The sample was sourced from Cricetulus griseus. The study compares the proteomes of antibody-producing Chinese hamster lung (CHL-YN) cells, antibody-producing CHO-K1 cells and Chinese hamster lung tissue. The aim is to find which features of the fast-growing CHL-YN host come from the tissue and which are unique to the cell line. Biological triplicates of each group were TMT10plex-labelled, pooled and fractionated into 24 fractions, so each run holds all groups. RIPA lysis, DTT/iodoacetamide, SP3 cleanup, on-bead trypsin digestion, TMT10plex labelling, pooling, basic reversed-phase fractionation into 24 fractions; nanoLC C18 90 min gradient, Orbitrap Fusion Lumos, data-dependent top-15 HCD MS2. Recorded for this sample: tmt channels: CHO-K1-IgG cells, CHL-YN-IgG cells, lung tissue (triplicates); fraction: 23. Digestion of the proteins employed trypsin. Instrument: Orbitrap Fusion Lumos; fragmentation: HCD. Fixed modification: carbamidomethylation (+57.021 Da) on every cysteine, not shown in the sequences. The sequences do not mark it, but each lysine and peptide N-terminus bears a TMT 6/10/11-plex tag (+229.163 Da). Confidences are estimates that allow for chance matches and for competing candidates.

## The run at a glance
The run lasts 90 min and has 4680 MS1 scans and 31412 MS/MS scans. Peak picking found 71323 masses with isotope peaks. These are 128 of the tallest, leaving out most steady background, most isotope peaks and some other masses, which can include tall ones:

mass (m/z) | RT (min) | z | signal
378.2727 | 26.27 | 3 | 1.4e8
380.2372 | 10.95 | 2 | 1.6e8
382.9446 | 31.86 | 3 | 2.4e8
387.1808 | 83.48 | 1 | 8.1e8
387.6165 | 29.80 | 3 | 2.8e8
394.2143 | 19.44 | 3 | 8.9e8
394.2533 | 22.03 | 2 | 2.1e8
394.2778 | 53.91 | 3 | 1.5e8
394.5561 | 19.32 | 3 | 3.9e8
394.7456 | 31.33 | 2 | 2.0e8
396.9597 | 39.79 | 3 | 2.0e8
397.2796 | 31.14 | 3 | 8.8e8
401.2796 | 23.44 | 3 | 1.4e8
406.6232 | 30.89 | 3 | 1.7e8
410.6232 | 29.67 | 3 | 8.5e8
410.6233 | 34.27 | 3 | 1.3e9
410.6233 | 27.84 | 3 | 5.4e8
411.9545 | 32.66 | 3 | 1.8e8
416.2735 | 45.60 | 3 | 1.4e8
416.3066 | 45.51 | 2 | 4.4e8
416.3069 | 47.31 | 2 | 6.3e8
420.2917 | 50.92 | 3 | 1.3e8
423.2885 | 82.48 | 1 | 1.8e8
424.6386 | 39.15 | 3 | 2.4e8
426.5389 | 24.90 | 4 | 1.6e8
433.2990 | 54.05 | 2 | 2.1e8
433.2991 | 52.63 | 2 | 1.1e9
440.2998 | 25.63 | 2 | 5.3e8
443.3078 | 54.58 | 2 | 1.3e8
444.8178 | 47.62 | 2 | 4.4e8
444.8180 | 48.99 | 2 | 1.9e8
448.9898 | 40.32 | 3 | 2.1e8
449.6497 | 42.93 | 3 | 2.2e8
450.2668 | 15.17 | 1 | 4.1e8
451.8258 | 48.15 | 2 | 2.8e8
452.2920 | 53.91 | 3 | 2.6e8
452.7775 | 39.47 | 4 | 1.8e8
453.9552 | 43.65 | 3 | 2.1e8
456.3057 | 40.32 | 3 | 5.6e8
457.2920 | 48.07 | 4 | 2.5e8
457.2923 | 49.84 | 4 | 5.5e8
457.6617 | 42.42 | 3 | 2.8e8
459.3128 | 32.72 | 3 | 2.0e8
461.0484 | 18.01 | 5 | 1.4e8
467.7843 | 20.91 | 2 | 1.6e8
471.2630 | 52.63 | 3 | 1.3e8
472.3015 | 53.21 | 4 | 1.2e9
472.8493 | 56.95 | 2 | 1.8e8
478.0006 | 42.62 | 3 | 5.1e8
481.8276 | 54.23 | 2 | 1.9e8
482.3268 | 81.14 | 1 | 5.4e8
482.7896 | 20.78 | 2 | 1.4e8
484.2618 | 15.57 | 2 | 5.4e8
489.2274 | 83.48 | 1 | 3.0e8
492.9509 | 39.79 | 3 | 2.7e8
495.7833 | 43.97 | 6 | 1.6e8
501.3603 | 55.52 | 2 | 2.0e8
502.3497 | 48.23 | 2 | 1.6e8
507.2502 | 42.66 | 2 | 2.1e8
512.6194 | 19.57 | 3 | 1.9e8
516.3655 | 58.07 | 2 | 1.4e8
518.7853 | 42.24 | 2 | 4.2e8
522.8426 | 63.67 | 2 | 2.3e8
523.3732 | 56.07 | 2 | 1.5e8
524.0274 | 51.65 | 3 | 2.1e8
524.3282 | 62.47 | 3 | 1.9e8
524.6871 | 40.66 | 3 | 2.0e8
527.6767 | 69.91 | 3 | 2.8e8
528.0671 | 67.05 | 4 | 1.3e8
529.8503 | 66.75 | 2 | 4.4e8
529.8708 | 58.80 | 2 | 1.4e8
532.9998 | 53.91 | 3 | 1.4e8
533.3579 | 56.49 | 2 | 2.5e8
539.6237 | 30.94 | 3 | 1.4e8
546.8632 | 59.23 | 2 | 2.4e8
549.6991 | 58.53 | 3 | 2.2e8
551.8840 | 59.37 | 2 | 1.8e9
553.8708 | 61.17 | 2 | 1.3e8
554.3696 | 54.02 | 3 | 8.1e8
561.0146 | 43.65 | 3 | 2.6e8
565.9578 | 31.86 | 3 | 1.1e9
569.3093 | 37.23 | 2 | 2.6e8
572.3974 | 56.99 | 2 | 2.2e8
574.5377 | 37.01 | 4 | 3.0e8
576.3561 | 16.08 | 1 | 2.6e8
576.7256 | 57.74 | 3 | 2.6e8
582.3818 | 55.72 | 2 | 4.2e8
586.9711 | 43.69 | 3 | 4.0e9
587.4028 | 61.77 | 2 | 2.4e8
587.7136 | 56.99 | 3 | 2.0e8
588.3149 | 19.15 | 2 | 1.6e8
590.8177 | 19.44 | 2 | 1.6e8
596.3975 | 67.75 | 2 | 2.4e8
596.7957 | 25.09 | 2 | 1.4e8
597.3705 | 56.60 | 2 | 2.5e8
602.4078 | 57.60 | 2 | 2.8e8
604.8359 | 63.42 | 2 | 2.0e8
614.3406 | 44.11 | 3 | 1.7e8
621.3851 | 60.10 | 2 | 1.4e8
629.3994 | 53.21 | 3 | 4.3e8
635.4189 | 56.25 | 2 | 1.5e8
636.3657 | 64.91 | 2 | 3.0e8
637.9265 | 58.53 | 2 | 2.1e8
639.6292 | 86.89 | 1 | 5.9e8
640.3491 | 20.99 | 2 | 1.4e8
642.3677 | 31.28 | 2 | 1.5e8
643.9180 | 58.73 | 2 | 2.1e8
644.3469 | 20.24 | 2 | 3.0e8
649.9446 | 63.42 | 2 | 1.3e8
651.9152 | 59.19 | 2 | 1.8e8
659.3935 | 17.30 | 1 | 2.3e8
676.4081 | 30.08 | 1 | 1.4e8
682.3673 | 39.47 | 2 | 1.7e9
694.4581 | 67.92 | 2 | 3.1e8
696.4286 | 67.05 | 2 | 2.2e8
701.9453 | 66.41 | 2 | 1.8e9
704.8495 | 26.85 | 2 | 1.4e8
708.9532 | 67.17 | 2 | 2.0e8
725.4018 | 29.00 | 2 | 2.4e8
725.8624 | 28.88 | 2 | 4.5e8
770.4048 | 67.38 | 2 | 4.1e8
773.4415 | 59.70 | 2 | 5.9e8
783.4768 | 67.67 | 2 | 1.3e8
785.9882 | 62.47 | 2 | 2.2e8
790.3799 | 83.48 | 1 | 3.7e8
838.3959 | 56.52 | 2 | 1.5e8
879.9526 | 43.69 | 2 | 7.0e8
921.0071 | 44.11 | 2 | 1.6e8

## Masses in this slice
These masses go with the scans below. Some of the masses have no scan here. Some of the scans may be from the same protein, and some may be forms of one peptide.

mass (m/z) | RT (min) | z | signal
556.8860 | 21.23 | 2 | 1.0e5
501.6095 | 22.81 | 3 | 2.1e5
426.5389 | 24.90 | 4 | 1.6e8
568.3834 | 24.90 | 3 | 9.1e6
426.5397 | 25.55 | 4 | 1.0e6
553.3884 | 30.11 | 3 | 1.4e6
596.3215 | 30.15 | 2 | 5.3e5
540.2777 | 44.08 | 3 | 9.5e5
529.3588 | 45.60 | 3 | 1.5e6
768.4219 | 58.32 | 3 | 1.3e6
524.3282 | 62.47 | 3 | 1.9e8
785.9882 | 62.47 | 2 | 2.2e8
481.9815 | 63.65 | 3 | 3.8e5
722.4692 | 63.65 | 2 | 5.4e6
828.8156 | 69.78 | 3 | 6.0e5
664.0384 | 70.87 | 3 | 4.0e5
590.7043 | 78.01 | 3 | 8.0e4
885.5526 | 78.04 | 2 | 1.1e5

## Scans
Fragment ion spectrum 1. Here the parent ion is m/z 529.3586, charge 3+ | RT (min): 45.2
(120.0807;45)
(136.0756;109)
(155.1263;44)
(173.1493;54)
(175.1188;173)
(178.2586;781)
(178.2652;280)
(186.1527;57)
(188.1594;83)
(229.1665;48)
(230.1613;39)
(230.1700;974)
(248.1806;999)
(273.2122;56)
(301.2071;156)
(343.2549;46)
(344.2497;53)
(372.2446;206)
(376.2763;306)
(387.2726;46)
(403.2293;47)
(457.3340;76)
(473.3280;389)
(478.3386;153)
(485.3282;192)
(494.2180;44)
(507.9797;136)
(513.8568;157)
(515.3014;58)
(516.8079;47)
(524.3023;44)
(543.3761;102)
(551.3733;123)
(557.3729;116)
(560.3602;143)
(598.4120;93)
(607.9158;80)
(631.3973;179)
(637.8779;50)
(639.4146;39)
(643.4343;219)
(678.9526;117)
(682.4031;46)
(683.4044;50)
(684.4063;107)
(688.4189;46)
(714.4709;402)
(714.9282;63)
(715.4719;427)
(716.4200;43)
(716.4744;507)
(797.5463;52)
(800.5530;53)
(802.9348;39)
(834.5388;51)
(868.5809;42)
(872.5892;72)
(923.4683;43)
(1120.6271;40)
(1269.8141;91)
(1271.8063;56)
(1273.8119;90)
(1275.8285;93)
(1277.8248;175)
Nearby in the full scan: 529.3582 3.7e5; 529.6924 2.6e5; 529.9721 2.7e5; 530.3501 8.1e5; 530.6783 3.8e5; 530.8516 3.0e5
Peptide call: AAILKASPK (almost certain)
Assigned peaks:
(120.0807;45) "?"
(136.0756;109) "?"
(155.1263;44) "?"
(173.1493;54) "?"
(175.1188;173) "?"
(178.2586;781) "?"
(178.2652;280) "?"
(186.1527;57) "?"
(188.1594;83) "?"
(229.1665;48) "?"
(230.1613;39) "?"
(230.1700;974) "whole tag"
(248.1806;999) "?"
(273.2122;56) "a1"
(301.2071;156) "b1"
(343.2549;46) "?"
(344.2497;53) "a2"
(372.2446;206) "b2"
(376.2763;306) "y1"
(387.2726;46) "?"
(403.2293;47) "?"
(457.3340;76) "a3"
(473.3280;389) "y2"
(478.3386;153) "b5^2"
(485.3282;192) "b3"
(494.2180;44) "?"
(507.9797;136) "?"
(513.8568;157) "b6^2"
(515.3014;58) "?"
(516.8079;47) "?"
(524.3023;44) "?"
(543.3761;102) "?"
(551.3733;123) "y6^2"
(557.3729;116) "b7^2"
(560.3602;143) "y3"
(598.4120;93) "b4"
(607.9158;80) "y7^2"
(631.3973;179) "y4"
(637.8779;50) "?"
(639.4146;39) "?"
(643.4343;219) "y8^2"
(678.9526;117) "?"
(682.4031;46) "?"
(683.4044;50) "?"
(684.4063;107) "?"
(688.4189;46) "?"
(714.4709;402) "?"
(714.9282;63) "?"
(715.4719;427) "?"
(716.4200;43) "?"
(716.4744;507) "?"
(797.5463;52) "?"
(800.5530;53) "?"
(802.9348;39) "?"
(834.5388;51) "?"
(868.5809;42) "?"
(872.5892;72) "?"
(923.4683;43) "?"
(1120.6271;40) "?"
(1269.8141;91) "?"
(1271.8063;56) "?"
(1273.8119;90) "?"
(1275.8285;93) "?"
(1277.8248;175) "?"

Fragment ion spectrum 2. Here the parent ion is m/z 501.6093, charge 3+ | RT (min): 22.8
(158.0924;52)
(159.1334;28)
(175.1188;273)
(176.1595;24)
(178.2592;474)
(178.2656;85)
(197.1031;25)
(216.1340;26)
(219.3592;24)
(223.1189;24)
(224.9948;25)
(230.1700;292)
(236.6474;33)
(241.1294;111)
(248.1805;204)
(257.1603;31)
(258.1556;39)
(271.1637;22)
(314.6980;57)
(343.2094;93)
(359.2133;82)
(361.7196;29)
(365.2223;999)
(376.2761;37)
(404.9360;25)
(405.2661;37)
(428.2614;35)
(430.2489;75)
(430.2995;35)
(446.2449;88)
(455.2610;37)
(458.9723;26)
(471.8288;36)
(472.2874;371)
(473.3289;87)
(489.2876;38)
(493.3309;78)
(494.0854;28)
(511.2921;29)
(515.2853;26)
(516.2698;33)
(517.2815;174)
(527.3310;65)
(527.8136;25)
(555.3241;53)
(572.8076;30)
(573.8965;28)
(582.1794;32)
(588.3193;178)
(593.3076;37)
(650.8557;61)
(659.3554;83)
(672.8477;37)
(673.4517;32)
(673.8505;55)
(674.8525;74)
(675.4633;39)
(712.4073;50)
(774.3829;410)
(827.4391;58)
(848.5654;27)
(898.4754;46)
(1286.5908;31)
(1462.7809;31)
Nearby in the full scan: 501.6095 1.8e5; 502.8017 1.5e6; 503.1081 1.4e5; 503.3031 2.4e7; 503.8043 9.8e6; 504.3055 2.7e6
Peptide call: ESAAADTRPTVR (almost certain)
Assigned peaks:
(158.0924;52) "y1-NH3"
(159.1334;28) "?"
(175.1188;273) "y1"
(176.1595;24) "?"
(178.2592;474) "?"
(178.2656;85) "?"
(197.1031;25) "?"
(216.1340;26) "?"
(219.3592;24) "?"
(223.1189;24) "?"
(224.9948;25) "?"
(230.1700;292) "whole tag"
(236.6474;33) "y4^2"
(241.1294;111) "?"
(248.1805;204) "?"
(257.1603;31) "y2-NH3"
(258.1556;39) "internal TR"
(271.1637;22) "?"
(314.6980;57) "y5^2"
(343.2094;93) "?"
(359.2133;82) "b1"
(361.7196;29) "?"
(365.2223;999) "y6^2"
(376.2761;37) "?"
(404.9360;25) "?"
(405.2661;37) "?"
(428.2614;35) "?"
(430.2489;75) "?"
(430.2995;35) "?"
(446.2449;88) "b2"
(455.2610;37) "y4-NH3"
(458.9723;26) "?"
(471.8288;36) "?"
(472.2874;371) "y4"
(473.3289;87) "?"
(489.2876;38) "a3"
(493.3309;78) "?"
(494.0854;28) "?"
(511.2921;29) "?"
(515.2853;26) "?"
(516.2698;33) "b8^2"
(517.2815;174) "b3"
(527.3310;65) "?"
(527.8136;25) "?"
(555.3241;53) "?"
(572.8076;30) "y11^2"
(573.8965;28) "?"
(582.1794;32) "?"
(588.3193;178) "b4"
(593.3076;37) "?"
(650.8557;61) "?"
(659.3554;83) "b5"
(672.8477;37) "?"
(673.4517;32) "?"
(673.8505;55) "?"
(674.8525;74) "?"
(675.4633;39) "?"
(712.4073;50) "y6-NH3"
(774.3829;410) "b6"
(827.4391;58) "y7-NH3"
(848.5654;27) "?"
(898.4754;46) "y8-NH3"
(1286.5908;31) "?"
(1462.7809;31) "?"

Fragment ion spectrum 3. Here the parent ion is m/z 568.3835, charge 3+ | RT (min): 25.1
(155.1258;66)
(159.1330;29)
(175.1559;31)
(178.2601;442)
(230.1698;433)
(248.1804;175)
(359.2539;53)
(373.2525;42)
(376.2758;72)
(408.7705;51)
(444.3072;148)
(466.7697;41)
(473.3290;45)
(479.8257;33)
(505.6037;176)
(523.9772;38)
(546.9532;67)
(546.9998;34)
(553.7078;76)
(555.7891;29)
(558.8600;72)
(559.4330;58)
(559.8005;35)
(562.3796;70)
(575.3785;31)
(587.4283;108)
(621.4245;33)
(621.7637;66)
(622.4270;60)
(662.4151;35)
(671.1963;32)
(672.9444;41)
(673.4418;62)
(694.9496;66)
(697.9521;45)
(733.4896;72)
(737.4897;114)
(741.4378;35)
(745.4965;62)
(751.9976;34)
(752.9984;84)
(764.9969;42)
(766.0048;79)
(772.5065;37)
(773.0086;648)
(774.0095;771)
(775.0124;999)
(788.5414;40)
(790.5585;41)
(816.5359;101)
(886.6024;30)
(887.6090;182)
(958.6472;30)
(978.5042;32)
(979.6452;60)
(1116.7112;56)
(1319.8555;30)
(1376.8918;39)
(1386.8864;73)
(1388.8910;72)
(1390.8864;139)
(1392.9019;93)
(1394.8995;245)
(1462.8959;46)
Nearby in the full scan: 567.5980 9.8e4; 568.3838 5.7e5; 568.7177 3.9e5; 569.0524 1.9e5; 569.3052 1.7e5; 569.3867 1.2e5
Peptide call: KGTAPGKK (almost certain)
Assigned peaks:
(155.1258;66) "?"
(159.1330;29) "?"
(175.1559;31) "?"
(178.2601;442) "?"
(230.1698;433) "whole tag"
(248.1804;175) "?"
(359.2539;53) "?"
(373.2525;42) "b3^2"
(376.2758;72) "y1"
(408.7705;51) "b4^2"
(444.3072;148) "y4^2"
(466.7697;41) "?"
(473.3290;45) "?"
(479.8257;33) "y5^2"
(505.6037;176) "?"
(523.9772;38) "?"
(546.9532;67) "?"
(546.9998;34) "?"
(553.7078;76) "?"
(555.7891;29) "?"
(558.8600;72) "y7^2"
(559.4330;58) "a1"
(559.8005;35) "?"
(562.3796;70) "precursor-H2O^3"
(575.3785;31) "?"
(587.4283;108) "b1"
(621.4245;33) "?"
(621.7637;66) "?"
(622.4270;60) "?"
(662.4151;35) "?"
(671.1963;32) "?"
(672.9444;41) "?"
(673.4418;62) "?"
(694.9496;66) "?"
(697.9521;45) "?"
(733.4896;72) "?"
(737.4897;114) "?"
(741.4378;35) "?"
(745.4965;62) "b3"
(751.9976;34) "?"
(752.9984;84) "?"
(764.9969;42) "?"
(766.0048;79) "?"
(772.5065;37) "?"
(773.0086;648) "?"
(774.0095;771) "?"
(775.0124;999) "?"
(788.5414;40) "a4"
(790.5585;41) "y3"
(816.5359;101) "b4"
(886.6024;30) "?"
(887.6090;182) "y4"
(958.6472;30) "y5"
(978.5042;32) "?"
(979.6452;60) "?"
(1116.7112;56) "y7"
(1319.8555;30) "?"
(1376.8918;39) "?"
(1386.8864;73) "?"
(1388.8910;72) "?"
(1390.8864;139) "?"
(1392.9019;93) "?"
(1394.8995;245) "?"
(1462.8959;46) "?"

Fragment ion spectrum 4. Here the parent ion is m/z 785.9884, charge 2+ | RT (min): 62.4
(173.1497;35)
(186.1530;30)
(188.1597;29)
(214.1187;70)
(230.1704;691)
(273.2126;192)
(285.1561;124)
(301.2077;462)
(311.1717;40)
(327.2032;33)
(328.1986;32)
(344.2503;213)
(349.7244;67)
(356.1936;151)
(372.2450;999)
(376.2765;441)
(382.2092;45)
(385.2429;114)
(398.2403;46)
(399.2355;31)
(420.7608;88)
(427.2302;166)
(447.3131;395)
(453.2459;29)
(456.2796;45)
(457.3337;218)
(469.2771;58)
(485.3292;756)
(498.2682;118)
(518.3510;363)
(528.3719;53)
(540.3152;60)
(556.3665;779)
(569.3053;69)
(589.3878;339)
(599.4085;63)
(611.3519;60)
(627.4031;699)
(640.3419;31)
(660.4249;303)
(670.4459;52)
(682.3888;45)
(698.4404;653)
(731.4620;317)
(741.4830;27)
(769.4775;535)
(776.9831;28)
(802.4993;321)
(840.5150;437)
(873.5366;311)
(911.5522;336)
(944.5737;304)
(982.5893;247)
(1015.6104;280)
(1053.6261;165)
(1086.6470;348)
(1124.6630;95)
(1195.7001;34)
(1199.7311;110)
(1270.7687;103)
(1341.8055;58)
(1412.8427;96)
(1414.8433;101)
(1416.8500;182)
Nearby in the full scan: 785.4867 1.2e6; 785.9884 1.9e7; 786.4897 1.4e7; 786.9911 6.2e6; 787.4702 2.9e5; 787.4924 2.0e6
Peptide call: AAIAAAAAAAAAAK (almost certain)
Assigned peaks:
(173.1497;35) "?"
(186.1530;30) "?"
(188.1597;29) "?"
(214.1187;70) "internal AAA"
(230.1704;691) "whole tag"
(273.2126;192) "a1"
(285.1561;124) "internal AAAA"
(301.2077;462) "b1"
(311.1717;40) "?"
(327.2032;33) "internal AIAA"
(328.1986;32) "?"
(344.2503;213) "a2"
(349.7244;67) "?"
(356.1936;151) "?"
(372.2450;999) "b2"
(376.2765;441) "y1"
(382.2092;45) "?"
(385.2429;114) "?"
(398.2403;46) "?"
(399.2355;31) "?"
(420.7608;88) "?"
(427.2302;166) "?"
(447.3131;395) "y2"
(453.2459;29) "?"
(456.2796;45) "?"
(457.3337;218) "a3"
(469.2771;58) "?"
(485.3292;756) "b3"
(498.2682;118) "?"
(518.3510;363) "y3"
(528.3719;53) "a4"
(540.3152;60) "?"
(556.3665;779) "b4"
(569.3053;69) "?"
(589.3878;339) "y4"
(599.4085;63) "a5"
(611.3519;60) "?"
(627.4031;699) "b5"
(640.3419;31) "?"
(660.4249;303) "y5"
(670.4459;52) "a6"
(682.3888;45) "?"
(698.4404;653) "b6"
(731.4620;317) "y6"
(741.4830;27) "a7"
(769.4775;535) "b7"
(776.9831;28) "precursor-H2O^2"
(802.4993;321) "y7"
(840.5150;437) "b8"
(873.5366;311) "y8"
(911.5522;336) "b9"
(944.5737;304) "y9"
(982.5893;247) "b10"
(1015.6104;280) "y10"
(1053.6261;165) "b11"
(1086.6470;348) "y11"
(1124.6630;95) "b12"
(1195.7001;34) "b13"
(1199.7311;110) "y12"
(1270.7687;103) "y13"
(1341.8055;58) "?"
(1412.8427;96) "?"
(1414.8433;101) "?"
(1416.8500;182) "?"

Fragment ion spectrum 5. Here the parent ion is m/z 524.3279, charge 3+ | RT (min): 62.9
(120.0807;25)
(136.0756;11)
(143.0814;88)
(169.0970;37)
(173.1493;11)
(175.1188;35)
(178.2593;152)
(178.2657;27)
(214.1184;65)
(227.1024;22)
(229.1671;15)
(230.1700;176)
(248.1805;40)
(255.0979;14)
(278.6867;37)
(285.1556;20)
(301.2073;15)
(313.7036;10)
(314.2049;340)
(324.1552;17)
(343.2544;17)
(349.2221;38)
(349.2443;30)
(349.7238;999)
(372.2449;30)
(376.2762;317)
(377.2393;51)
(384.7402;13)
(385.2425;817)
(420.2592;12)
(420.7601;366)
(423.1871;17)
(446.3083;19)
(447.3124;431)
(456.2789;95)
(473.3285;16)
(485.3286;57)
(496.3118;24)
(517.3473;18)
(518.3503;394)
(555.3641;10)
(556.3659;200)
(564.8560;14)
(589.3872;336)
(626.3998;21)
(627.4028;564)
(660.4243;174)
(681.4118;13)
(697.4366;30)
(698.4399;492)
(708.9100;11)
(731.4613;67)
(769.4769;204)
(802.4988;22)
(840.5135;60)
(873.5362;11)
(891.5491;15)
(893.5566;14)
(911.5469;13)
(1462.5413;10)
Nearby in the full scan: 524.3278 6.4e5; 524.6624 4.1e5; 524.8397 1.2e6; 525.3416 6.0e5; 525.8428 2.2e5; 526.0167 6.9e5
The same neutral mass as scan 4, at another charge. Recurring here: that scan's y1, y2, y3, y4, y5, y6, y7 and y8.
Peptide call: AAIAAAAAAAAAAK (almost certain)
Assigned peaks:
(120.0807;25) "?"
(136.0756;11) "?"
(143.0814;88) "internal AA"
(169.0970;37) "?"
(173.1493;11) "?"
(175.1188;35) "?"
(178.2593;152) "?"
(178.2657;27) "?"
(214.1184;65) "internal AAA"
(227.1024;22) "?"
(229.1671;15) "?"
(230.1700;176) "whole tag"
(248.1805;40) "?"
(255.0979;14) "?"
(278.6867;37) "?"
(285.1556;20) "internal AAAA"
(301.2073;15) "b1"
(313.7036;10) "?"
(314.2049;340) "?"
(324.1552;17) "?"
(343.2544;17) "?"
(349.2221;38) "?"
(349.2443;30) "?"
(349.7238;999) "?"
(372.2449;30) "b2"
(376.2762;317) "y1"
(377.2393;51) "?"
(384.7402;13) "?"
(385.2425;817) "?"
(420.2592;12) "?"
(420.7601;366) "?"
(423.1871;17) "?"
(446.3083;19) "?"
(447.3124;431) "y2"
(456.2789;95) "?"
(473.3285;16) "?"
(485.3286;57) "b3"
(496.3118;24) "?"
(517.3473;18) "?"
(518.3503;394) "y3"
(555.3641;10) "?"
(556.3659;200) "b4"
(564.8560;14) "?"
(589.3872;336) "y4"
(626.3998;21) "?"
(627.4028;564) "b5"
(660.4243;174) "y5"
(681.4118;13) "?"
(697.4366;30) "?"
(698.4399;492) "b6"
(708.9100;11) "?"
(731.4613;67) "y6"
(769.4769;204) "b7"
(802.4988;22) "y7"
(840.5135;60) "b8"
(873.5362;11) "y8"
(891.5491;15) "?"
(893.5566;14) "?"
(911.5469;13) "b9"
(1462.5413;10) "?"

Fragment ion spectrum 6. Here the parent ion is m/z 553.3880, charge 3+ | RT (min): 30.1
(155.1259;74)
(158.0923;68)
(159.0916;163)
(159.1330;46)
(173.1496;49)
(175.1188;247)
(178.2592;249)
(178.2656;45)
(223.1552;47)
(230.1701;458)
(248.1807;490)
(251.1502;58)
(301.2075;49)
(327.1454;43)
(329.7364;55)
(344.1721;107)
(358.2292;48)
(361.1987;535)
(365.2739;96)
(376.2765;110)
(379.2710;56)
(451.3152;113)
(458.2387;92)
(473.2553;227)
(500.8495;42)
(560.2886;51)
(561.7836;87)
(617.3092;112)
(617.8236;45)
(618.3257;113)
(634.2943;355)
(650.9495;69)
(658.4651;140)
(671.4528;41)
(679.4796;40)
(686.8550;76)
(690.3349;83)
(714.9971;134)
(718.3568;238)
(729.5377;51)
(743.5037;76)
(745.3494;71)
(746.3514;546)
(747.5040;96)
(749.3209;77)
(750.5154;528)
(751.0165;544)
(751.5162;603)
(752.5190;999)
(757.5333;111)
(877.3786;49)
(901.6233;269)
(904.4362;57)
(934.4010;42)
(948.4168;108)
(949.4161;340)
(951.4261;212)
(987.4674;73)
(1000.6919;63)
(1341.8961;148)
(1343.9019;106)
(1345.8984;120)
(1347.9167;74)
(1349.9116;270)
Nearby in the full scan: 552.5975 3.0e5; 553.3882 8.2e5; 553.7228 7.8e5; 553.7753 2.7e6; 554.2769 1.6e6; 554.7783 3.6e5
Peptide call: AKVPAKK (about even); AKVAKPK (less likely)
More than one sequence is compatible with the scan.
Assigned peaks, assuming the first:
(155.1259;74) "?"
(158.0923;68) "?"
(159.0916;163) "?"
(159.1330;46) "?"
(173.1496;49) "?"
(175.1188;247) "?"
(178.2592;249) "?"
(178.2656;45) "?"
(223.1552;47) "?"
(230.1701;458) "whole tag"
(248.1807;490) "?"
(251.1502;58) "?"
(301.2075;49) "b1"
(327.1454;43) "?"
(329.7364;55) "b2^2"
(344.1721;107) "?"
(358.2292;48) "?"
(361.1987;535) "?"
(365.2739;96) "?"
(376.2765;110) "y1"
(379.2710;56) "b3^2"
(451.3152;113) "y4^2"
(458.2387;92) "?"
(473.2553;227) "?"
(500.8495;42) "y5^2"
(560.2886;51) "?"
(561.7836;87) "?"
(617.3092;112) "?"
(617.8236;45) "?"
(618.3257;113) "?"
(634.2943;355) "?"
(650.9495;69) "?"
(658.4651;140) "b2"
(671.4528;41) "?"
(679.4796;40) "y6^2"
(686.8550;76) "?"
(690.3349;83) "?"
(714.9971;134) "?"
(718.3568;238) "?"
(729.5377;51) "a3"
(743.5037;76) "?"
(745.3494;71) "?"
(746.3514;546) "?"
(747.5040;96) "?"
(749.3209;77) "?"
(750.5154;528) "?"
(751.0165;544) "?"
(751.5162;603) "?"
(752.5190;999) "?"
(757.5333;111) "b3"
(877.3786;49) "?"
(901.6233;269) "y4"
(904.4362;57) "?"
(934.4010;42) "?"
(948.4168;108) "?"
(949.4161;340) "?"
(951.4261;212) "?"
(987.4674;73) "?"
(1000.6919;63) "y5"
(1341.8961;148) "?"
(1343.9019;106) "?"
(1345.8984;120) "?"
(1347.9167;74) "?"
(1349.9116;270) "?"
Probable co-eluting peptide: QDSGEWR, charge 2, m/z 553.78; its peaks: y1 175.1188, y2 361.1987, b2 473.2553, b3 560.2886, b4 617.3092, y5 634.2943, b5 746.3514, y6 749.3209

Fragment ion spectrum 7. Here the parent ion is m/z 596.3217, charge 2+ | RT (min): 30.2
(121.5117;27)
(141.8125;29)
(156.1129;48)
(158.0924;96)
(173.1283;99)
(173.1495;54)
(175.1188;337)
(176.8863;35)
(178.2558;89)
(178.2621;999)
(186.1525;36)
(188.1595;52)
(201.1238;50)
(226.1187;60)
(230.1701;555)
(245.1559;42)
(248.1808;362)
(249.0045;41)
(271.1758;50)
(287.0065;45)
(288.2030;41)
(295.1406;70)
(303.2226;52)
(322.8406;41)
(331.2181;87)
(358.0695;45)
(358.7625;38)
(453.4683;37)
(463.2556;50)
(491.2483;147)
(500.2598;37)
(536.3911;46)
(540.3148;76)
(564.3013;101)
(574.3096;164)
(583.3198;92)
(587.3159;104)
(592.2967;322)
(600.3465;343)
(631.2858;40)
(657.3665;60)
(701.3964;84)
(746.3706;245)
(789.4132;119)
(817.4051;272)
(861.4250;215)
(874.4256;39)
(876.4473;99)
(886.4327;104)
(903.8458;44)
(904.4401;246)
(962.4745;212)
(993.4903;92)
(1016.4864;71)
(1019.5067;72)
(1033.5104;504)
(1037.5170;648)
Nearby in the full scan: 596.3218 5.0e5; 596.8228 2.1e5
Peptide call: TCTPGASLR (almost certain)
Assigned peaks:
(121.5117;27) "?"
(141.8125;29) "?"
(156.1129;48) "?"
(158.0924;96) "y1-NH3"
(173.1283;99) "?"
(173.1495;54) "?"
(175.1188;337) "y1"
(176.8863;35) "?"
(178.2558;89) "?"
(178.2621;999) "?"
(186.1525;36) "?"
(188.1595;52) "?"
(201.1238;50) "?"
(226.1187;60) "internal PGA"
(230.1701;555) "whole tag"
(245.1559;42) "?"
(248.1808;362) "?"
(249.0045;41) "?"
(271.1758;50) "y2-NH3"
(287.0065;45) "?"
(288.2030;41) "y2"
(295.1406;70) "?"
(303.2226;52) "a1"
(322.8406;41) "?"
(331.2181;87) "b1"
(358.0695;45) "?"
(358.7625;38) "?"
(453.4683;37) "?"
(463.2556;50) "a2"
(491.2483;147) "b2"
(500.2598;37) "?"
(536.3911;46) "?"
(540.3148;76) "?"
(564.3013;101) "a3"
(574.3096;164) "?"
(583.3198;92) "y6-NH3"
(587.3159;104) "precursor-H2O^2"
(592.2967;322) "b3"
(600.3465;343) "y6"
(631.2858;40) "?"
(657.3665;60) "?"
(701.3964;84) "y7"
(746.3706;245) "b5"
(789.4132;119) "a6"
(817.4051;272) "b6"
(861.4250;215) "y8"
(874.4256;39) "?"
(876.4473;99) "a7"
(886.4327;104) "b7-H2O"
(903.8458;44) "?"
(904.4401;246) "b7"
(962.4745;212) "?"
(993.4903;92) "?"
(1016.4864;71) "?"
(1019.5067;72) "?"
(1033.5104;504) "?"
(1037.5170;648) "?"

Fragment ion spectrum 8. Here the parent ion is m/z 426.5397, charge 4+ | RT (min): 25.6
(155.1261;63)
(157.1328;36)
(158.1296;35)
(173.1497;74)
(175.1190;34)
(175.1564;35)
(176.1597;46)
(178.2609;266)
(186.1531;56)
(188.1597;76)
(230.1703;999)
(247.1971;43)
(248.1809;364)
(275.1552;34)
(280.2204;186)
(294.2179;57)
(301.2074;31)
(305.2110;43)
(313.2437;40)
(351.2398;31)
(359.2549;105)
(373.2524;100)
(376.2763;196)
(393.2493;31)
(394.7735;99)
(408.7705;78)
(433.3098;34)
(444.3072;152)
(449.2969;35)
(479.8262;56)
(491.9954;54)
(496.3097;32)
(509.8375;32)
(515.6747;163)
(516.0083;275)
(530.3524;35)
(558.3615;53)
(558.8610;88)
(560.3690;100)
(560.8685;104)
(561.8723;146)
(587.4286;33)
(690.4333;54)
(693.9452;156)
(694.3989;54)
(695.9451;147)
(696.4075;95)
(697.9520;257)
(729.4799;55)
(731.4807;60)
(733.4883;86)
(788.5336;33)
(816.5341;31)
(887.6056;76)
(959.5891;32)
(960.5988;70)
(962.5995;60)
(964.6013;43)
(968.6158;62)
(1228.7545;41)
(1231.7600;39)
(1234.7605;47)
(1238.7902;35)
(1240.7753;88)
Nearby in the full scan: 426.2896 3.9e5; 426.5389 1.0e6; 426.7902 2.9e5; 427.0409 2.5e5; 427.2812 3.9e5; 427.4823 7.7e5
The same neutral mass as scan 3, in a different charge state and at about the same time. Recurring here: that scan's b3^2, b4, b4^2, y1, y4, y4^2, y5^2 and y7^2.
Peptide call: KGTAPGKK (almost certain)
Assigned peaks:
(155.1261;63) "?"
(157.1328;36) "?"
(158.1296;35) "?"
(173.1497;74) "?"
(175.1190;34) "?"
(175.1564;35) "?"
(176.1597;46) "?"
(178.2609;266) "?"
(186.1531;56) "?"
(188.1597;76) "?"
(230.1703;999) "whole tag"
(247.1971;43) "?"
(248.1809;364) "?"
(275.1552;34) "?"
(280.2204;186) "?"
(294.2179;57) "b1^2"
(301.2074;31) "?"
(305.2110;43) "?"
(313.2437;40) "?"
(351.2398;31) "?"
(359.2549;105) "?"
(373.2524;100) "b3^2"
(376.2763;196) "y1"
(393.2493;31) "?"
(394.7735;99) "?"
(408.7705;78) "b4^2"
(433.3098;34) "?"
(444.3072;152) "y4^2"
(449.2969;35) "?"
(479.8262;56) "y5^2"
(491.9954;54) "?"
(496.3097;32) "?"
(509.8375;32) "?"
(515.6747;163) "?"
(516.0083;275) "?"
(530.3524;35) "y6^2"
(558.3615;53) "?"
(558.8610;88) "y7^2"
(560.3690;100) "?"
(560.8685;104) "?"
(561.8723;146) "?"
(587.4286;33) "b1"
(690.4333;54) "?"
(693.9452;156) "?"
(694.3989;54) "?"
(695.9451;147) "?"
(696.4075;95) "?"
(697.9520;257) "?"
(729.4799;55) "?"
(731.4807;60) "?"
(733.4883;86) "?"
(788.5336;33) "?"
(816.5341;31) "b4"
(887.6056;76) "y4"
(959.5891;32) "?"
(960.5988;70) "?"
(962.5995;60) "?"
(964.6013;43) "?"
(968.6158;62) "?"
(1228.7545;41) "?"
(1231.7600;39) "?"
(1234.7605;47) "?"
(1238.7902;35) "?"
(1240.7753;88) "?"

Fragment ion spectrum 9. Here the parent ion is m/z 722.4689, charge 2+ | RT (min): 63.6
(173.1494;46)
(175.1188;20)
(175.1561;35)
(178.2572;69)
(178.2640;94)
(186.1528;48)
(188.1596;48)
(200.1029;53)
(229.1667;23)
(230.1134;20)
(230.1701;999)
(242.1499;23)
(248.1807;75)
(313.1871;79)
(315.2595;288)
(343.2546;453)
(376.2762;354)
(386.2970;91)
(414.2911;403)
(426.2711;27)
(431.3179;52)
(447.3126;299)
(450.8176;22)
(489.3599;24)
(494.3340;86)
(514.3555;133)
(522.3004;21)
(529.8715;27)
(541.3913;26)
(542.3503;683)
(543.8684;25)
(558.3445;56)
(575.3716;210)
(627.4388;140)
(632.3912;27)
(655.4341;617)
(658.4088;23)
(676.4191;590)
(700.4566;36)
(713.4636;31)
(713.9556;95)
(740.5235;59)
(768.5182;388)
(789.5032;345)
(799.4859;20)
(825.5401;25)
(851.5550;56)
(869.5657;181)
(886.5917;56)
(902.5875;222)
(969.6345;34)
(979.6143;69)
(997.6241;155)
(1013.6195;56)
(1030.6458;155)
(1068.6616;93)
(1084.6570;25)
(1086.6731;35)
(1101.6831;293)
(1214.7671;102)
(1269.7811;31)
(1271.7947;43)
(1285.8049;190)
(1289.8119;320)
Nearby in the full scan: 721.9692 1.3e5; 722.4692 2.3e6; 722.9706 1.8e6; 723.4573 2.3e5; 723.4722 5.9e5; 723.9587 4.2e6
Peptide call: LAQLITQAK (almost certain)
Assigned peaks:
(173.1494;46) "?"
(175.1188;20) "?"
(175.1561;35) "?"
(178.2572;69) "?"
(178.2640;94) "?"
(186.1528;48) "?"
(188.1596;48) "?"
(200.1029;53) "internal AQ"
(229.1667;23) "?"
(230.1134;20) "internal TQ"
(230.1701;999) "whole tag"
(242.1499;23) "internal QL"
(248.1807;75) "?"
(313.1871;79) "internal AQL"
(315.2595;288) "a1"
(343.2546;453) "b1"
(376.2762;354) "y1"
(386.2970;91) "a2"
(414.2911;403) "b2"
(426.2711;27) "internal AQLI"
(431.3179;52) "?"
(447.3126;299) "y2"
(450.8176;22) "?"
(489.3599;24) "?"
(494.3340;86) "?"
(514.3555;133) "a3"
(522.3004;21) "?"
(529.8715;27) "?"
(541.3913;26) "?"
(542.3503;683) "b3"
(543.8684;25) "?"
(558.3445;56) "y3-NH3"
(575.3716;210) "y3"
(627.4388;140) "a4"
(632.3912;27) "?"
(655.4341;617) "b4"
(658.4088;23) "y4-H2O"
(676.4191;590) "y4"
(700.4566;36) "?"
(713.4636;31) "precursor-H2O^2"
(713.9556;95) "precursor-NH3^2"
(740.5235;59) "a5"
(768.5182;388) "b5"
(789.5032;345) "y5"
(799.4859;20) "?"
(825.5401;25) "?"
(851.5550;56) "b6-H2O"
(869.5657;181) "b6"
(886.5917;56) "?"
(902.5875;222) "y6"
(969.6345;34) "a7"
(979.6143;69) "b7-H2O"
(997.6241;155) "b7"
(1013.6195;56) "y7-NH3"
(1030.6458;155) "y7"
(1068.6616;93) "b8"
(1084.6570;25) "y8-NH3"
(1086.6731;35) "?"
(1101.6831;293) "y8"
(1214.7671;102) "?"
(1269.7811;31) "?"
(1271.7947;43) "?"
(1285.8049;190) "?"
(1289.8119;320) "?"

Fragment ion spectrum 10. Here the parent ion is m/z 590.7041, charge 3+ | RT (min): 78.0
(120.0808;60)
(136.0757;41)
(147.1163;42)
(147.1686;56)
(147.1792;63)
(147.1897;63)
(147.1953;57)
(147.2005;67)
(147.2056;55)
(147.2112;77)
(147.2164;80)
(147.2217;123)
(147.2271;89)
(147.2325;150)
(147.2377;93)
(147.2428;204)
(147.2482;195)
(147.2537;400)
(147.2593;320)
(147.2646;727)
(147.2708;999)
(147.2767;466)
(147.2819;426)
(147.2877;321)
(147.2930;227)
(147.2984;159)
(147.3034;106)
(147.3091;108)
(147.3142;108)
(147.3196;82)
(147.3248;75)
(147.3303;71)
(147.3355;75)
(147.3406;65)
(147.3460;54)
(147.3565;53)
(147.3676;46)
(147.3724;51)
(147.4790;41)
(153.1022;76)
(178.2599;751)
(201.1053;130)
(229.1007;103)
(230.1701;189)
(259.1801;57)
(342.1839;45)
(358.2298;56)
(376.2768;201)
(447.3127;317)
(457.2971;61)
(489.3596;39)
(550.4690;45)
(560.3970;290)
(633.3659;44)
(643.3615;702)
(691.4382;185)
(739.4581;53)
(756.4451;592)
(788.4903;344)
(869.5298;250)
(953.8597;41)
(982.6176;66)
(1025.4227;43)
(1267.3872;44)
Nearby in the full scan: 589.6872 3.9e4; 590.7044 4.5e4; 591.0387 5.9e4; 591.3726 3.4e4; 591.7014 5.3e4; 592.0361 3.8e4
Peptide call: QVADIILPMLAK (almost certain)
Assigned peaks:
(120.0808;60) "?"
(136.0757;41) "?"
(147.1163;42) "?"
(147.1686;56) "?"
(147.1792;63) "?"
(147.1897;63) "?"
(147.1953;57) "?"
(147.2005;67) "?"
(147.2056;55) "?"
(147.2112;77) "?"
(147.2164;80) "?"
(147.2217;123) "?"
(147.2271;89) "?"
(147.2325;150) "?"
(147.2377;93) "?"
(147.2428;204) "?"
(147.2482;195) "?"
(147.2537;400) "?"
(147.2593;320) "?"
(147.2646;727) "?"
(147.2708;999) "?"
(147.2767;466) "?"
(147.2819;426) "?"
(147.2877;321) "?"
(147.2930;227) "?"
(147.2984;159) "?"
(147.3034;106) "?"
(147.3091;108) "?"
(147.3142;108) "?"
(147.3196;82) "?"
(147.3248;75) "?"
(147.3303;71) "?"
(147.3355;75) "?"
(147.3406;65) "?"
(147.3460;54) "?"
(147.3565;53) "?"
(147.3676;46) "?"
(147.3724;51) "?"
(147.4790;41) "?"
(153.1022;76) "?"
(178.2599;751) "?"
(201.1053;130) "?"
(229.1007;103) "?"
(230.1701;189) "whole tag"
(259.1801;57) "?"
(342.1839;45) "internal LPM"
(358.2298;56) "b1"
(376.2768;201) "y1"
(447.3127;317) "y2"
(457.2971;61) "b2"
(489.3596;39) "?"
(550.4690;45) "?"
(560.3970;290) "y3"
(633.3659;44) "?"
(643.3615;702) "b4"
(691.4382;185) "y4"
(739.4581;53) "?"
(756.4451;592) "b5"
(788.4903;344) "y5"
(869.5298;250) "b6"
(953.8597;41) "?"
(982.6176;66) "b7"
(1025.4227;43) "?"
(1267.3872;44) "?"

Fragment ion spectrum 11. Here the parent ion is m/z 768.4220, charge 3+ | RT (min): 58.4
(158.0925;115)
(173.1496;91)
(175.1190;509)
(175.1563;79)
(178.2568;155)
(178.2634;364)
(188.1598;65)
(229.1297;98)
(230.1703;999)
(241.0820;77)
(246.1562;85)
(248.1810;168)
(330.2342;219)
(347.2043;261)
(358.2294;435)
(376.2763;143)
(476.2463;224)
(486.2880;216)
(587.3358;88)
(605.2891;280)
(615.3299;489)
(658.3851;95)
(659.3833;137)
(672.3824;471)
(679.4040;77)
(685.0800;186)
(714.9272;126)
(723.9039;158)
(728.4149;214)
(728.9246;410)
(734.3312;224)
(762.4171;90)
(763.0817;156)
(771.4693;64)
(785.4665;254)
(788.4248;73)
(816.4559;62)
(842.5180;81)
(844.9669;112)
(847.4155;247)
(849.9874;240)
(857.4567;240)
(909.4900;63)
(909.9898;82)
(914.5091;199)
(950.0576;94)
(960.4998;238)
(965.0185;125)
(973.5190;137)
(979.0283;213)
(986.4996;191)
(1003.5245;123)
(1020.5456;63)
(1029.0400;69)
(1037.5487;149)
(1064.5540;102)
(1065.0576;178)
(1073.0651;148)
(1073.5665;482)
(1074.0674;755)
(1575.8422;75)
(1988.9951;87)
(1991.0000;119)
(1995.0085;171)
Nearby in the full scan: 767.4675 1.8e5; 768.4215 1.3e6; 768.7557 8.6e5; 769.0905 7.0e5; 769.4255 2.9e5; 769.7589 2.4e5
Peptide call: QQEIEEKLIEEETAR (almost certain)
Assigned peaks:
(158.0925;115) "y1-NH3"
(173.1496;91) "?"
(175.1190;509) "y1"
(175.1563;79) "?"
(178.2568;155) "?"
(178.2634;364) "?"
(188.1598;65) "?"
(229.1297;98) "y2-NH3"
(230.1703;999) "whole tag"
(241.0820;77) "?"
(246.1562;85) "y2"
(248.1810;168) "?"
(330.2342;219) "a1"
(347.2043;261) "y3"
(358.2294;435) "b1"
(376.2763;143) "?"
(476.2463;224) "y4"
(486.2880;216) "b2"
(587.3358;88) "a3"
(605.2891;280) "y5"
(615.3299;489) "b3"
(658.3851;95) "?"
(659.3833;137) "y9^2"
(672.3824;471) "b7^2"
(679.4040;77) "?"
(685.0800;186) "?"
(714.9272;126) "?"
(723.9039;158) "y10^2"
(728.4149;214) "b4"
(728.9246;410) "b8^2"
(734.3312;224) "y6"
(762.4171;90) "precursor-H2O^3"
(763.0817;156) "?"
(771.4693;64) "?"
(785.4665;254) "b9^2"
(788.4248;73) "y11^2"
(816.4559;62) "?"
(842.5180;81) "?"
(844.9669;112) "y12^2"
(847.4155;247) "y7"
(849.9874;240) "b10^2"
(857.4567;240) "b5"
(909.4900;63) "y13^2"
(909.9898;82) "y13^2+i"
(914.5091;199) "b11^2"
(950.0576;94) "?"
(960.4998;238) "y8"
(965.0185;125) "?"
(973.5190;137) "y14^2"
(979.0283;213) "b12^2"
(986.4996;191) "b6"
(1003.5245;123) "?"
(1020.5456;63) "b13-H2O^2"
(1029.0400;69) "?"
(1037.5487;149) "?"
(1064.5540;102) "?"
(1065.0576;178) "?"
(1073.0651;148) "?"
(1073.5665;482) "?"
(1074.0674;755) "?"
(1575.8422;75) "y11"
(1988.9951;87) "?"
(1991.0000;119) "?"
(1995.0085;171) "?"

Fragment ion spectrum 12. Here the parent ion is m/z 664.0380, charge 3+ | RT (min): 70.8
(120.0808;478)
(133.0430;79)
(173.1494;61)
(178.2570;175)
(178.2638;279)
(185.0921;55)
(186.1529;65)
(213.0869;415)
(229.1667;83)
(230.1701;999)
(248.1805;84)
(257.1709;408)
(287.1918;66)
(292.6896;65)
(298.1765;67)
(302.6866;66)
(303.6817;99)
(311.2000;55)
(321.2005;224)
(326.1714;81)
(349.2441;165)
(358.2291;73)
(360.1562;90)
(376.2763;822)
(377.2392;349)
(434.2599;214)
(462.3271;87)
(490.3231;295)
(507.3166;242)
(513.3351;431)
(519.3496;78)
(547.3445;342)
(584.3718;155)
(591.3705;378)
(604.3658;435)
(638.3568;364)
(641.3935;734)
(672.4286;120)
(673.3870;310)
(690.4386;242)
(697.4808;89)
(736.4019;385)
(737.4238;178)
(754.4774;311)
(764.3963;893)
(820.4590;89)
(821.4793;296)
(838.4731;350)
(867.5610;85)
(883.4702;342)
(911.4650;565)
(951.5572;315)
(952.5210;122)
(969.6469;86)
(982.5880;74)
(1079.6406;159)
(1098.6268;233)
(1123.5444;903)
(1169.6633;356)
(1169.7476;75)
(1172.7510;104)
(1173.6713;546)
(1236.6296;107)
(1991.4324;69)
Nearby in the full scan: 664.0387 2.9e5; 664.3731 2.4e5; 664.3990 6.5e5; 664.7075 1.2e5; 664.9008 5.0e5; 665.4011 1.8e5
Peptide call: GFLGCFPDIIGAHK (almost certain)
Assigned peaks:
(120.0808;478) "immonium F"
(133.0430;79) "immonium C(cam)"
(173.1494;61) "?"
(178.2570;175) "?"
(178.2638;279) "?"
(185.0921;55) "internal PD-CO"
(186.1529;65) "?"
(213.0869;415) "internal PD"
(229.1667;83) "?"
(230.1701;999) "whole tag"
(248.1805;84) "?"
(257.1709;408) "y2^2"
(287.1918;66) "b1"
(292.6896;65) "y3^2"
(298.1765;67) "?"
(302.6866;66) "?"
(303.6817;99) "?"
(311.2000;55) "?"
(321.2005;224) "y4^2"
(326.1714;81) "internal PDI"
(349.2441;165) "?"
(358.2291;73) "?"
(360.1562;90) "internal FPD"
(376.2763;822) "y1"
(377.2392;349) "?"
(434.2599;214) "b2"
(462.3271;87) "?"
(490.3231;295) "?"
(507.3166;242) "?"
(513.3351;431) "y2"
(519.3496;78) "a3"
(547.3445;342) "b3"
(584.3718;155) "y3"
(591.3705;378) "?"
(604.3658;435) "b4"
(638.3568;364) "?"
(641.3935;734) "y4"
(672.4286;120) "?"
(673.3870;310) "?"
(690.4386;242) "?"
(697.4808;89) "?"
(736.4019;385) "a5"
(737.4238;178) "?"
(754.4774;311) "y5"
(764.3963;893) "b5"
(820.4590;89) "?"
(821.4793;296) "?"
(838.4731;350) "?"
(867.5610;85) "y6"
(883.4702;342) "a6"
(911.4650;565) "b6"
(951.5572;315) "?"
(952.5210;122) "?"
(969.6469;86) "?"
(982.5880;74) "y7"
(1079.6406;159) "y8"
(1098.6268;233) "?"
(1123.5444;903) "b8"
(1169.6633;356) "?"
(1169.7476;75) "?"
(1172.7510;104) "?"
(1173.6713;546) "?"
(1236.6296;107) "b9"
(1991.4324;69) "?"

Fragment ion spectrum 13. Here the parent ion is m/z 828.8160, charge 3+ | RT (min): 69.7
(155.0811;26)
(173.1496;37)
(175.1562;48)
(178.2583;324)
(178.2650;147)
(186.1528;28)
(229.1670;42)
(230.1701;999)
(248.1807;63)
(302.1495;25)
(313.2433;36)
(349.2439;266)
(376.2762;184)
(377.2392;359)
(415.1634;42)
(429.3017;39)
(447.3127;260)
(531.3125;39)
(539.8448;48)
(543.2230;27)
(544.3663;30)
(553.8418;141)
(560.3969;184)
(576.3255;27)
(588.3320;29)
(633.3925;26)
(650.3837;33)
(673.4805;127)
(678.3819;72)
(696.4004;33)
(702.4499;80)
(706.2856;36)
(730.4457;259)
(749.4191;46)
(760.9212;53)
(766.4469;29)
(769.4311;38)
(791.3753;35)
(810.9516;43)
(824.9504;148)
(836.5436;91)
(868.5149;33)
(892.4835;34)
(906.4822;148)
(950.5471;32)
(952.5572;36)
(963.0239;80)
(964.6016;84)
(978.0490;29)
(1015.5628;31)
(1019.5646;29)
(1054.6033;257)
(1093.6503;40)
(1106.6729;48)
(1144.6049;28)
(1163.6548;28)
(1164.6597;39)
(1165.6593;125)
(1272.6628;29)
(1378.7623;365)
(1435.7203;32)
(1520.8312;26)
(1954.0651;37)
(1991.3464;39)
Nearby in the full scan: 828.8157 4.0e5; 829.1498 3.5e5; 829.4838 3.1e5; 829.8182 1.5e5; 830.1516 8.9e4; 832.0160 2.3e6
Peptide call: FPGFAKPGMEQYLLAK (almost certain)
Assigned peaks:
(155.0811;26) "internal PG"
(173.1496;37) "?"
(175.1562;48) "?"
(178.2583;324) "?"
(178.2650;147) "?"
(186.1528;28) "?"
(229.1670;42) "?"
(230.1701;999) "whole tag"
(248.1807;63) "?"
(302.1495;25) "internal PGF"
(313.2433;36) "?"
(349.2439;266) "a1"
(376.2762;184) "y1"
(377.2392;359) "b1"
(415.1634;42) "internal PGME"
(429.3017;39) "y2-H2O"
(447.3127;260) "y2"
(531.3125;39) "b3"
(539.8448;48) "?"
(543.2230;27) "internal PGMEQ"
(544.3663;30) "?"
(553.8418;141) "b6^2"
(560.3969;184) "y3"
(576.3255;27) "?"
(588.3320;29) "?"
(633.3925;26) "internal GFAK"
(650.3837;33) "a4"
(673.4805;127) "y4"
(678.3819;72) "b4"
(696.4004;33) "b9^2"
(702.4499;80) "?"
(706.2856;36) "internal PGMEQY"
(730.4457;259) "internal PGFAK"
(749.4191;46) "b5"
(760.9212;53) "b10^2"
(766.4469;29) "?"
(769.4311;38) "?"
(791.3753;35) "?"
(810.9516;43) "?"
(824.9504;148) "b11^2"
(836.5436;91) "y5"
(868.5149;33) "y11^2"
(892.4835;34) "?"
(906.4822;148) "b12^2"
(950.5471;32) "?"
(952.5572;36) "?"
(963.0239;80) "b13^2"
(964.6016;84) "y6"
(978.0490;29) "?"
(1015.5628;31) "?"
(1019.5646;29) "b14^2"
(1054.6033;257) "y15^2"
(1093.6503;40) "y7"
(1106.6729;48) "b6"
(1144.6049;28) "?"
(1163.6548;28) "?"
(1164.6597;39) "?"
(1165.6593;125) "?"
(1272.6628;29) "?"
(1378.7623;365) "y10"
(1435.7203;32) "?"
(1520.8312;26) "b10"
(1954.0651;37) "?"
(1991.3464;39) "?"

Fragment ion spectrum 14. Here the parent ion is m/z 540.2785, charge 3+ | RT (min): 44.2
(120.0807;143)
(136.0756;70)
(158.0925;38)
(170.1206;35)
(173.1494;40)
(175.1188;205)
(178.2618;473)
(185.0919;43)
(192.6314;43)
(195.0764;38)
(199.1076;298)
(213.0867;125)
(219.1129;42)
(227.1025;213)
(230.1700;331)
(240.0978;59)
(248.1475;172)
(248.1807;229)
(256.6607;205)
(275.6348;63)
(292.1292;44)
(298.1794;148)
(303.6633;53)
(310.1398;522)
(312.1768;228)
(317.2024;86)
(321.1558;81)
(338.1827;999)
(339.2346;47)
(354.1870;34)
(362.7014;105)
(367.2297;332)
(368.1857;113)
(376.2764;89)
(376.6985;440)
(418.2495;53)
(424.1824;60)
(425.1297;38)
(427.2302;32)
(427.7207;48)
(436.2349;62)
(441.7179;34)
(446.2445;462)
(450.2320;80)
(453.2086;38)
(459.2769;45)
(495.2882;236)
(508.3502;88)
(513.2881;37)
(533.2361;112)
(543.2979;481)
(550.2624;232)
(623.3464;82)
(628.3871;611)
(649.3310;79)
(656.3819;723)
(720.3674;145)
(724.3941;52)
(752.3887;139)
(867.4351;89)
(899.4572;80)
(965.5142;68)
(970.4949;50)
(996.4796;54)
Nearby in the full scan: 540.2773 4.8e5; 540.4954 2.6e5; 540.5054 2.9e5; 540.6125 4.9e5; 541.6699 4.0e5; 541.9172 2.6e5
Peptide call: HQQEFAVPDYR (almost certain)
Assigned peaks:
(120.0807;143) "immonium F"
(136.0756;70) "immonium Y"
(158.0925;38) "y1-NH3"
(170.1206;35) "?"
(173.1494;40) "?"
(175.1188;205) "y1"
(178.2618;473) "?"
(185.0919;43) "internal PD-CO"
(192.6314;43) "?"
(195.0764;38) "?"
(199.1076;298) "?"
(213.0867;125) "internal PD"
(219.1129;42) "internal FA"
(227.1025;213) "?"
(230.1700;331) "whole tag"
(240.0978;59) "?"
(248.1475;172) "b2^2"
(248.1807;229) "?"
(256.6607;205) "?"
(275.6348;63) "y4^2"
(292.1292;44) "?"
(298.1794;148) "?"
(303.6633;53) "b3-NH3^2"
(310.1398;522) "?"
(312.1768;228) "b3^2"
(317.2024;86) "?"
(321.1558;81) "y2-NH3"
(338.1827;999) "y2"
(339.2346;47) "a1"
(354.1870;34) "?"
(362.7014;105) "?"
(367.2297;332) "b1"
(368.1857;113) "b4-NH3^2"
(376.2764;89) "?"
(376.6985;440) "b4^2"
(418.2495;53) "?"
(424.1824;60) "?"
(425.1297;38) "?"
(427.2302;32) "?"
(427.7207;48) "?"
(436.2349;62) "?"
(441.7179;34) "b5-NH3^2"
(446.2445;462) "?"
(450.2320;80) "b5^2"
(453.2086;38) "y3"
(459.2769;45) "?"
(495.2882;236) "b2"
(508.3502;88) "?"
(513.2881;37) "?"
(533.2361;112) "y4-NH3"
(543.2979;481) "?"
(550.2624;232) "y4"
(623.3464;82) "b3"
(628.3871;611) "?"
(649.3310;79) "y5"
(656.3819;723) "?"
(720.3674;145) "y6"
(724.3941;52) "a4"
(752.3887;139) "b4"
(867.4351;89) "y7"
(899.4572;80) "b5"
(965.5142;68) "?"
(970.4949;50) "b6"
(996.4796;54) "y8"

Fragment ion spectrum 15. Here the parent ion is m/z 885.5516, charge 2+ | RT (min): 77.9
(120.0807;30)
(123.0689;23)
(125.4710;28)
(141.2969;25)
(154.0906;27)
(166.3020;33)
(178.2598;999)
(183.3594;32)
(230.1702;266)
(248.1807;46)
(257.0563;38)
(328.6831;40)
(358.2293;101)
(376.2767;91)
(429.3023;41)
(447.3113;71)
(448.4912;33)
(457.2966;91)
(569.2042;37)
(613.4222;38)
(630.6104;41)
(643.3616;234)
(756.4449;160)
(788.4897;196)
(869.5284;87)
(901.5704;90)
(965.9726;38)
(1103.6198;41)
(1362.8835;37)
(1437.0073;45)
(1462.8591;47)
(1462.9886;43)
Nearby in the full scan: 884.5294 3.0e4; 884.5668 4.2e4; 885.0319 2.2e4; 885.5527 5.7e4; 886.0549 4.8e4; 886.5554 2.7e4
Same neutral mass as scan 10, in a different charge state and at about the same time. Recurring here: scan 10's b1, b2, b4, b5, b6, y1, y2 and y5.
Peptide call: QVADIILPMLAK (almost certain)
Assigned peaks:
(120.0807;30) "?"
(123.0689;23) "?"
(125.4710;28) "?"
(141.2969;25) "?"
(154.0906;27) "?"
(166.3020;33) "?"
(178.2598;999) "?"
(183.3594;32) "?"
(230.1702;266) "whole tag"
(248.1807;46) "?"
(257.0563;38) "?"
(328.6831;40) "?"
(358.2293;101) "b1"
(376.2767;91) "y1"
(429.3023;41) "a2"
(447.3113;71) "y2"
(448.4912;33) "?"
(457.2966;91) "b2"
(569.2042;37) "?"
(613.4222;38) "?"
(630.6104;41) "?"
(643.3616;234) "b4"
(756.4449;160) "b5"
(788.4897;196) "y5"
(869.5284;87) "b6"
(901.5704;90) "y6"
(965.9726;38) "?"
(1103.6198;41) "?"
(1362.8835;37) "?"
(1437.0073;45) "?"
(1462.8591;47) "?"
(1462.9886;43) "?"

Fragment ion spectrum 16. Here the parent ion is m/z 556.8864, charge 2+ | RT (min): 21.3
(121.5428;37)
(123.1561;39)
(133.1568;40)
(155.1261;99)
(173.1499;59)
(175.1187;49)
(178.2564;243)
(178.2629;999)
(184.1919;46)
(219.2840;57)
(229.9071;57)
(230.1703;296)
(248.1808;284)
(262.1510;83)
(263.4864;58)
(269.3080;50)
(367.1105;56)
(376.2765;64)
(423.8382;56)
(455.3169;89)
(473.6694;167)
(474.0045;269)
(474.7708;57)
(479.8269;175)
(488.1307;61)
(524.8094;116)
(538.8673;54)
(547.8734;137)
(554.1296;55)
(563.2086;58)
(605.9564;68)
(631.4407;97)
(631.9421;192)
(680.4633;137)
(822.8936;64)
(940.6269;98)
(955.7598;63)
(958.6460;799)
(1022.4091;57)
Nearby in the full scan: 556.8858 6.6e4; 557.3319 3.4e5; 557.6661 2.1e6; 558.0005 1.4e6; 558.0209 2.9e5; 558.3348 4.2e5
Peptide call: unknown

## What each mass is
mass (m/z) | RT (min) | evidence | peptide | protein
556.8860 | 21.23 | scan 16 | unknown | -
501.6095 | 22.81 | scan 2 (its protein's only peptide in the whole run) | ESAAADTRPTVR | Ndufs3 (rests on one peptide)
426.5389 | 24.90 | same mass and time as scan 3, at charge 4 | KGTAPGKK | Rpl14
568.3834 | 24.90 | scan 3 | KGTAPGKK | Rpl14
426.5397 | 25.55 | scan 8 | KGTAPGKK | Rpl14
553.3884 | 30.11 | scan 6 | AKVPAKK (uncertain) | Rpl14, if the peptide is right
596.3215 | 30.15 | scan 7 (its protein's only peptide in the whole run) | TCTPGASLR | Neurofibromin (A0A9J7GBX5) (rests on one peptide)
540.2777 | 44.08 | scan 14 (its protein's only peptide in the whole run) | HQQEFAVPDYR | Ncor1 (rests on one peptide)
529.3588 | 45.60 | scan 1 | AAILKASPK | Rpl14
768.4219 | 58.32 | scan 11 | QQEIEEKLIEEETAR | Arglu1
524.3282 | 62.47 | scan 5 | AAIAAAAAAAAAAK | Rpl14
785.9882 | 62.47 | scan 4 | AAIAAAAAAAAAAK | Rpl14
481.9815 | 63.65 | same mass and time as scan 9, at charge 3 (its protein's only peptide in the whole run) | LAQLITQAK | Smpd4 (rests on one peptide)
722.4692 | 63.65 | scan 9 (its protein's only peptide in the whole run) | LAQLITQAK | Smpd4 (rests on one peptide)
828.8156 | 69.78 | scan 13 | FPGFAKPGMEQYLLAK | Sorting nexin-9 (A0A061IJ46)
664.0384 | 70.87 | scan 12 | GFLGCFPDIIGAHK | Sorting nexin-9 (A0A061IJ46)
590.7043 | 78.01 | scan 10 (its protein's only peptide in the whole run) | QVADIILPMLAK | Htt (rests on one peptide)
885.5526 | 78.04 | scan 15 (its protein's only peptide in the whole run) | QVADIILPMLAK | Htt (rests on one peptide)

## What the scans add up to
- Scans 1, 3, 4, 5 and 8: 3 peptides of Large ribosomal subunit protein eL14 (Rpl14, A0A8C2L675). These scans cover residues 133-141, 148-161 and 168-175 of its 213 residues. Scan 6 may belong here too.
- Scans 12 and 13: 2 peptides of Sorting nexin-9 (H671_2g5527, A0A061IJ46). These scans cover residues 200-215 and 512-525 of its 835 residues.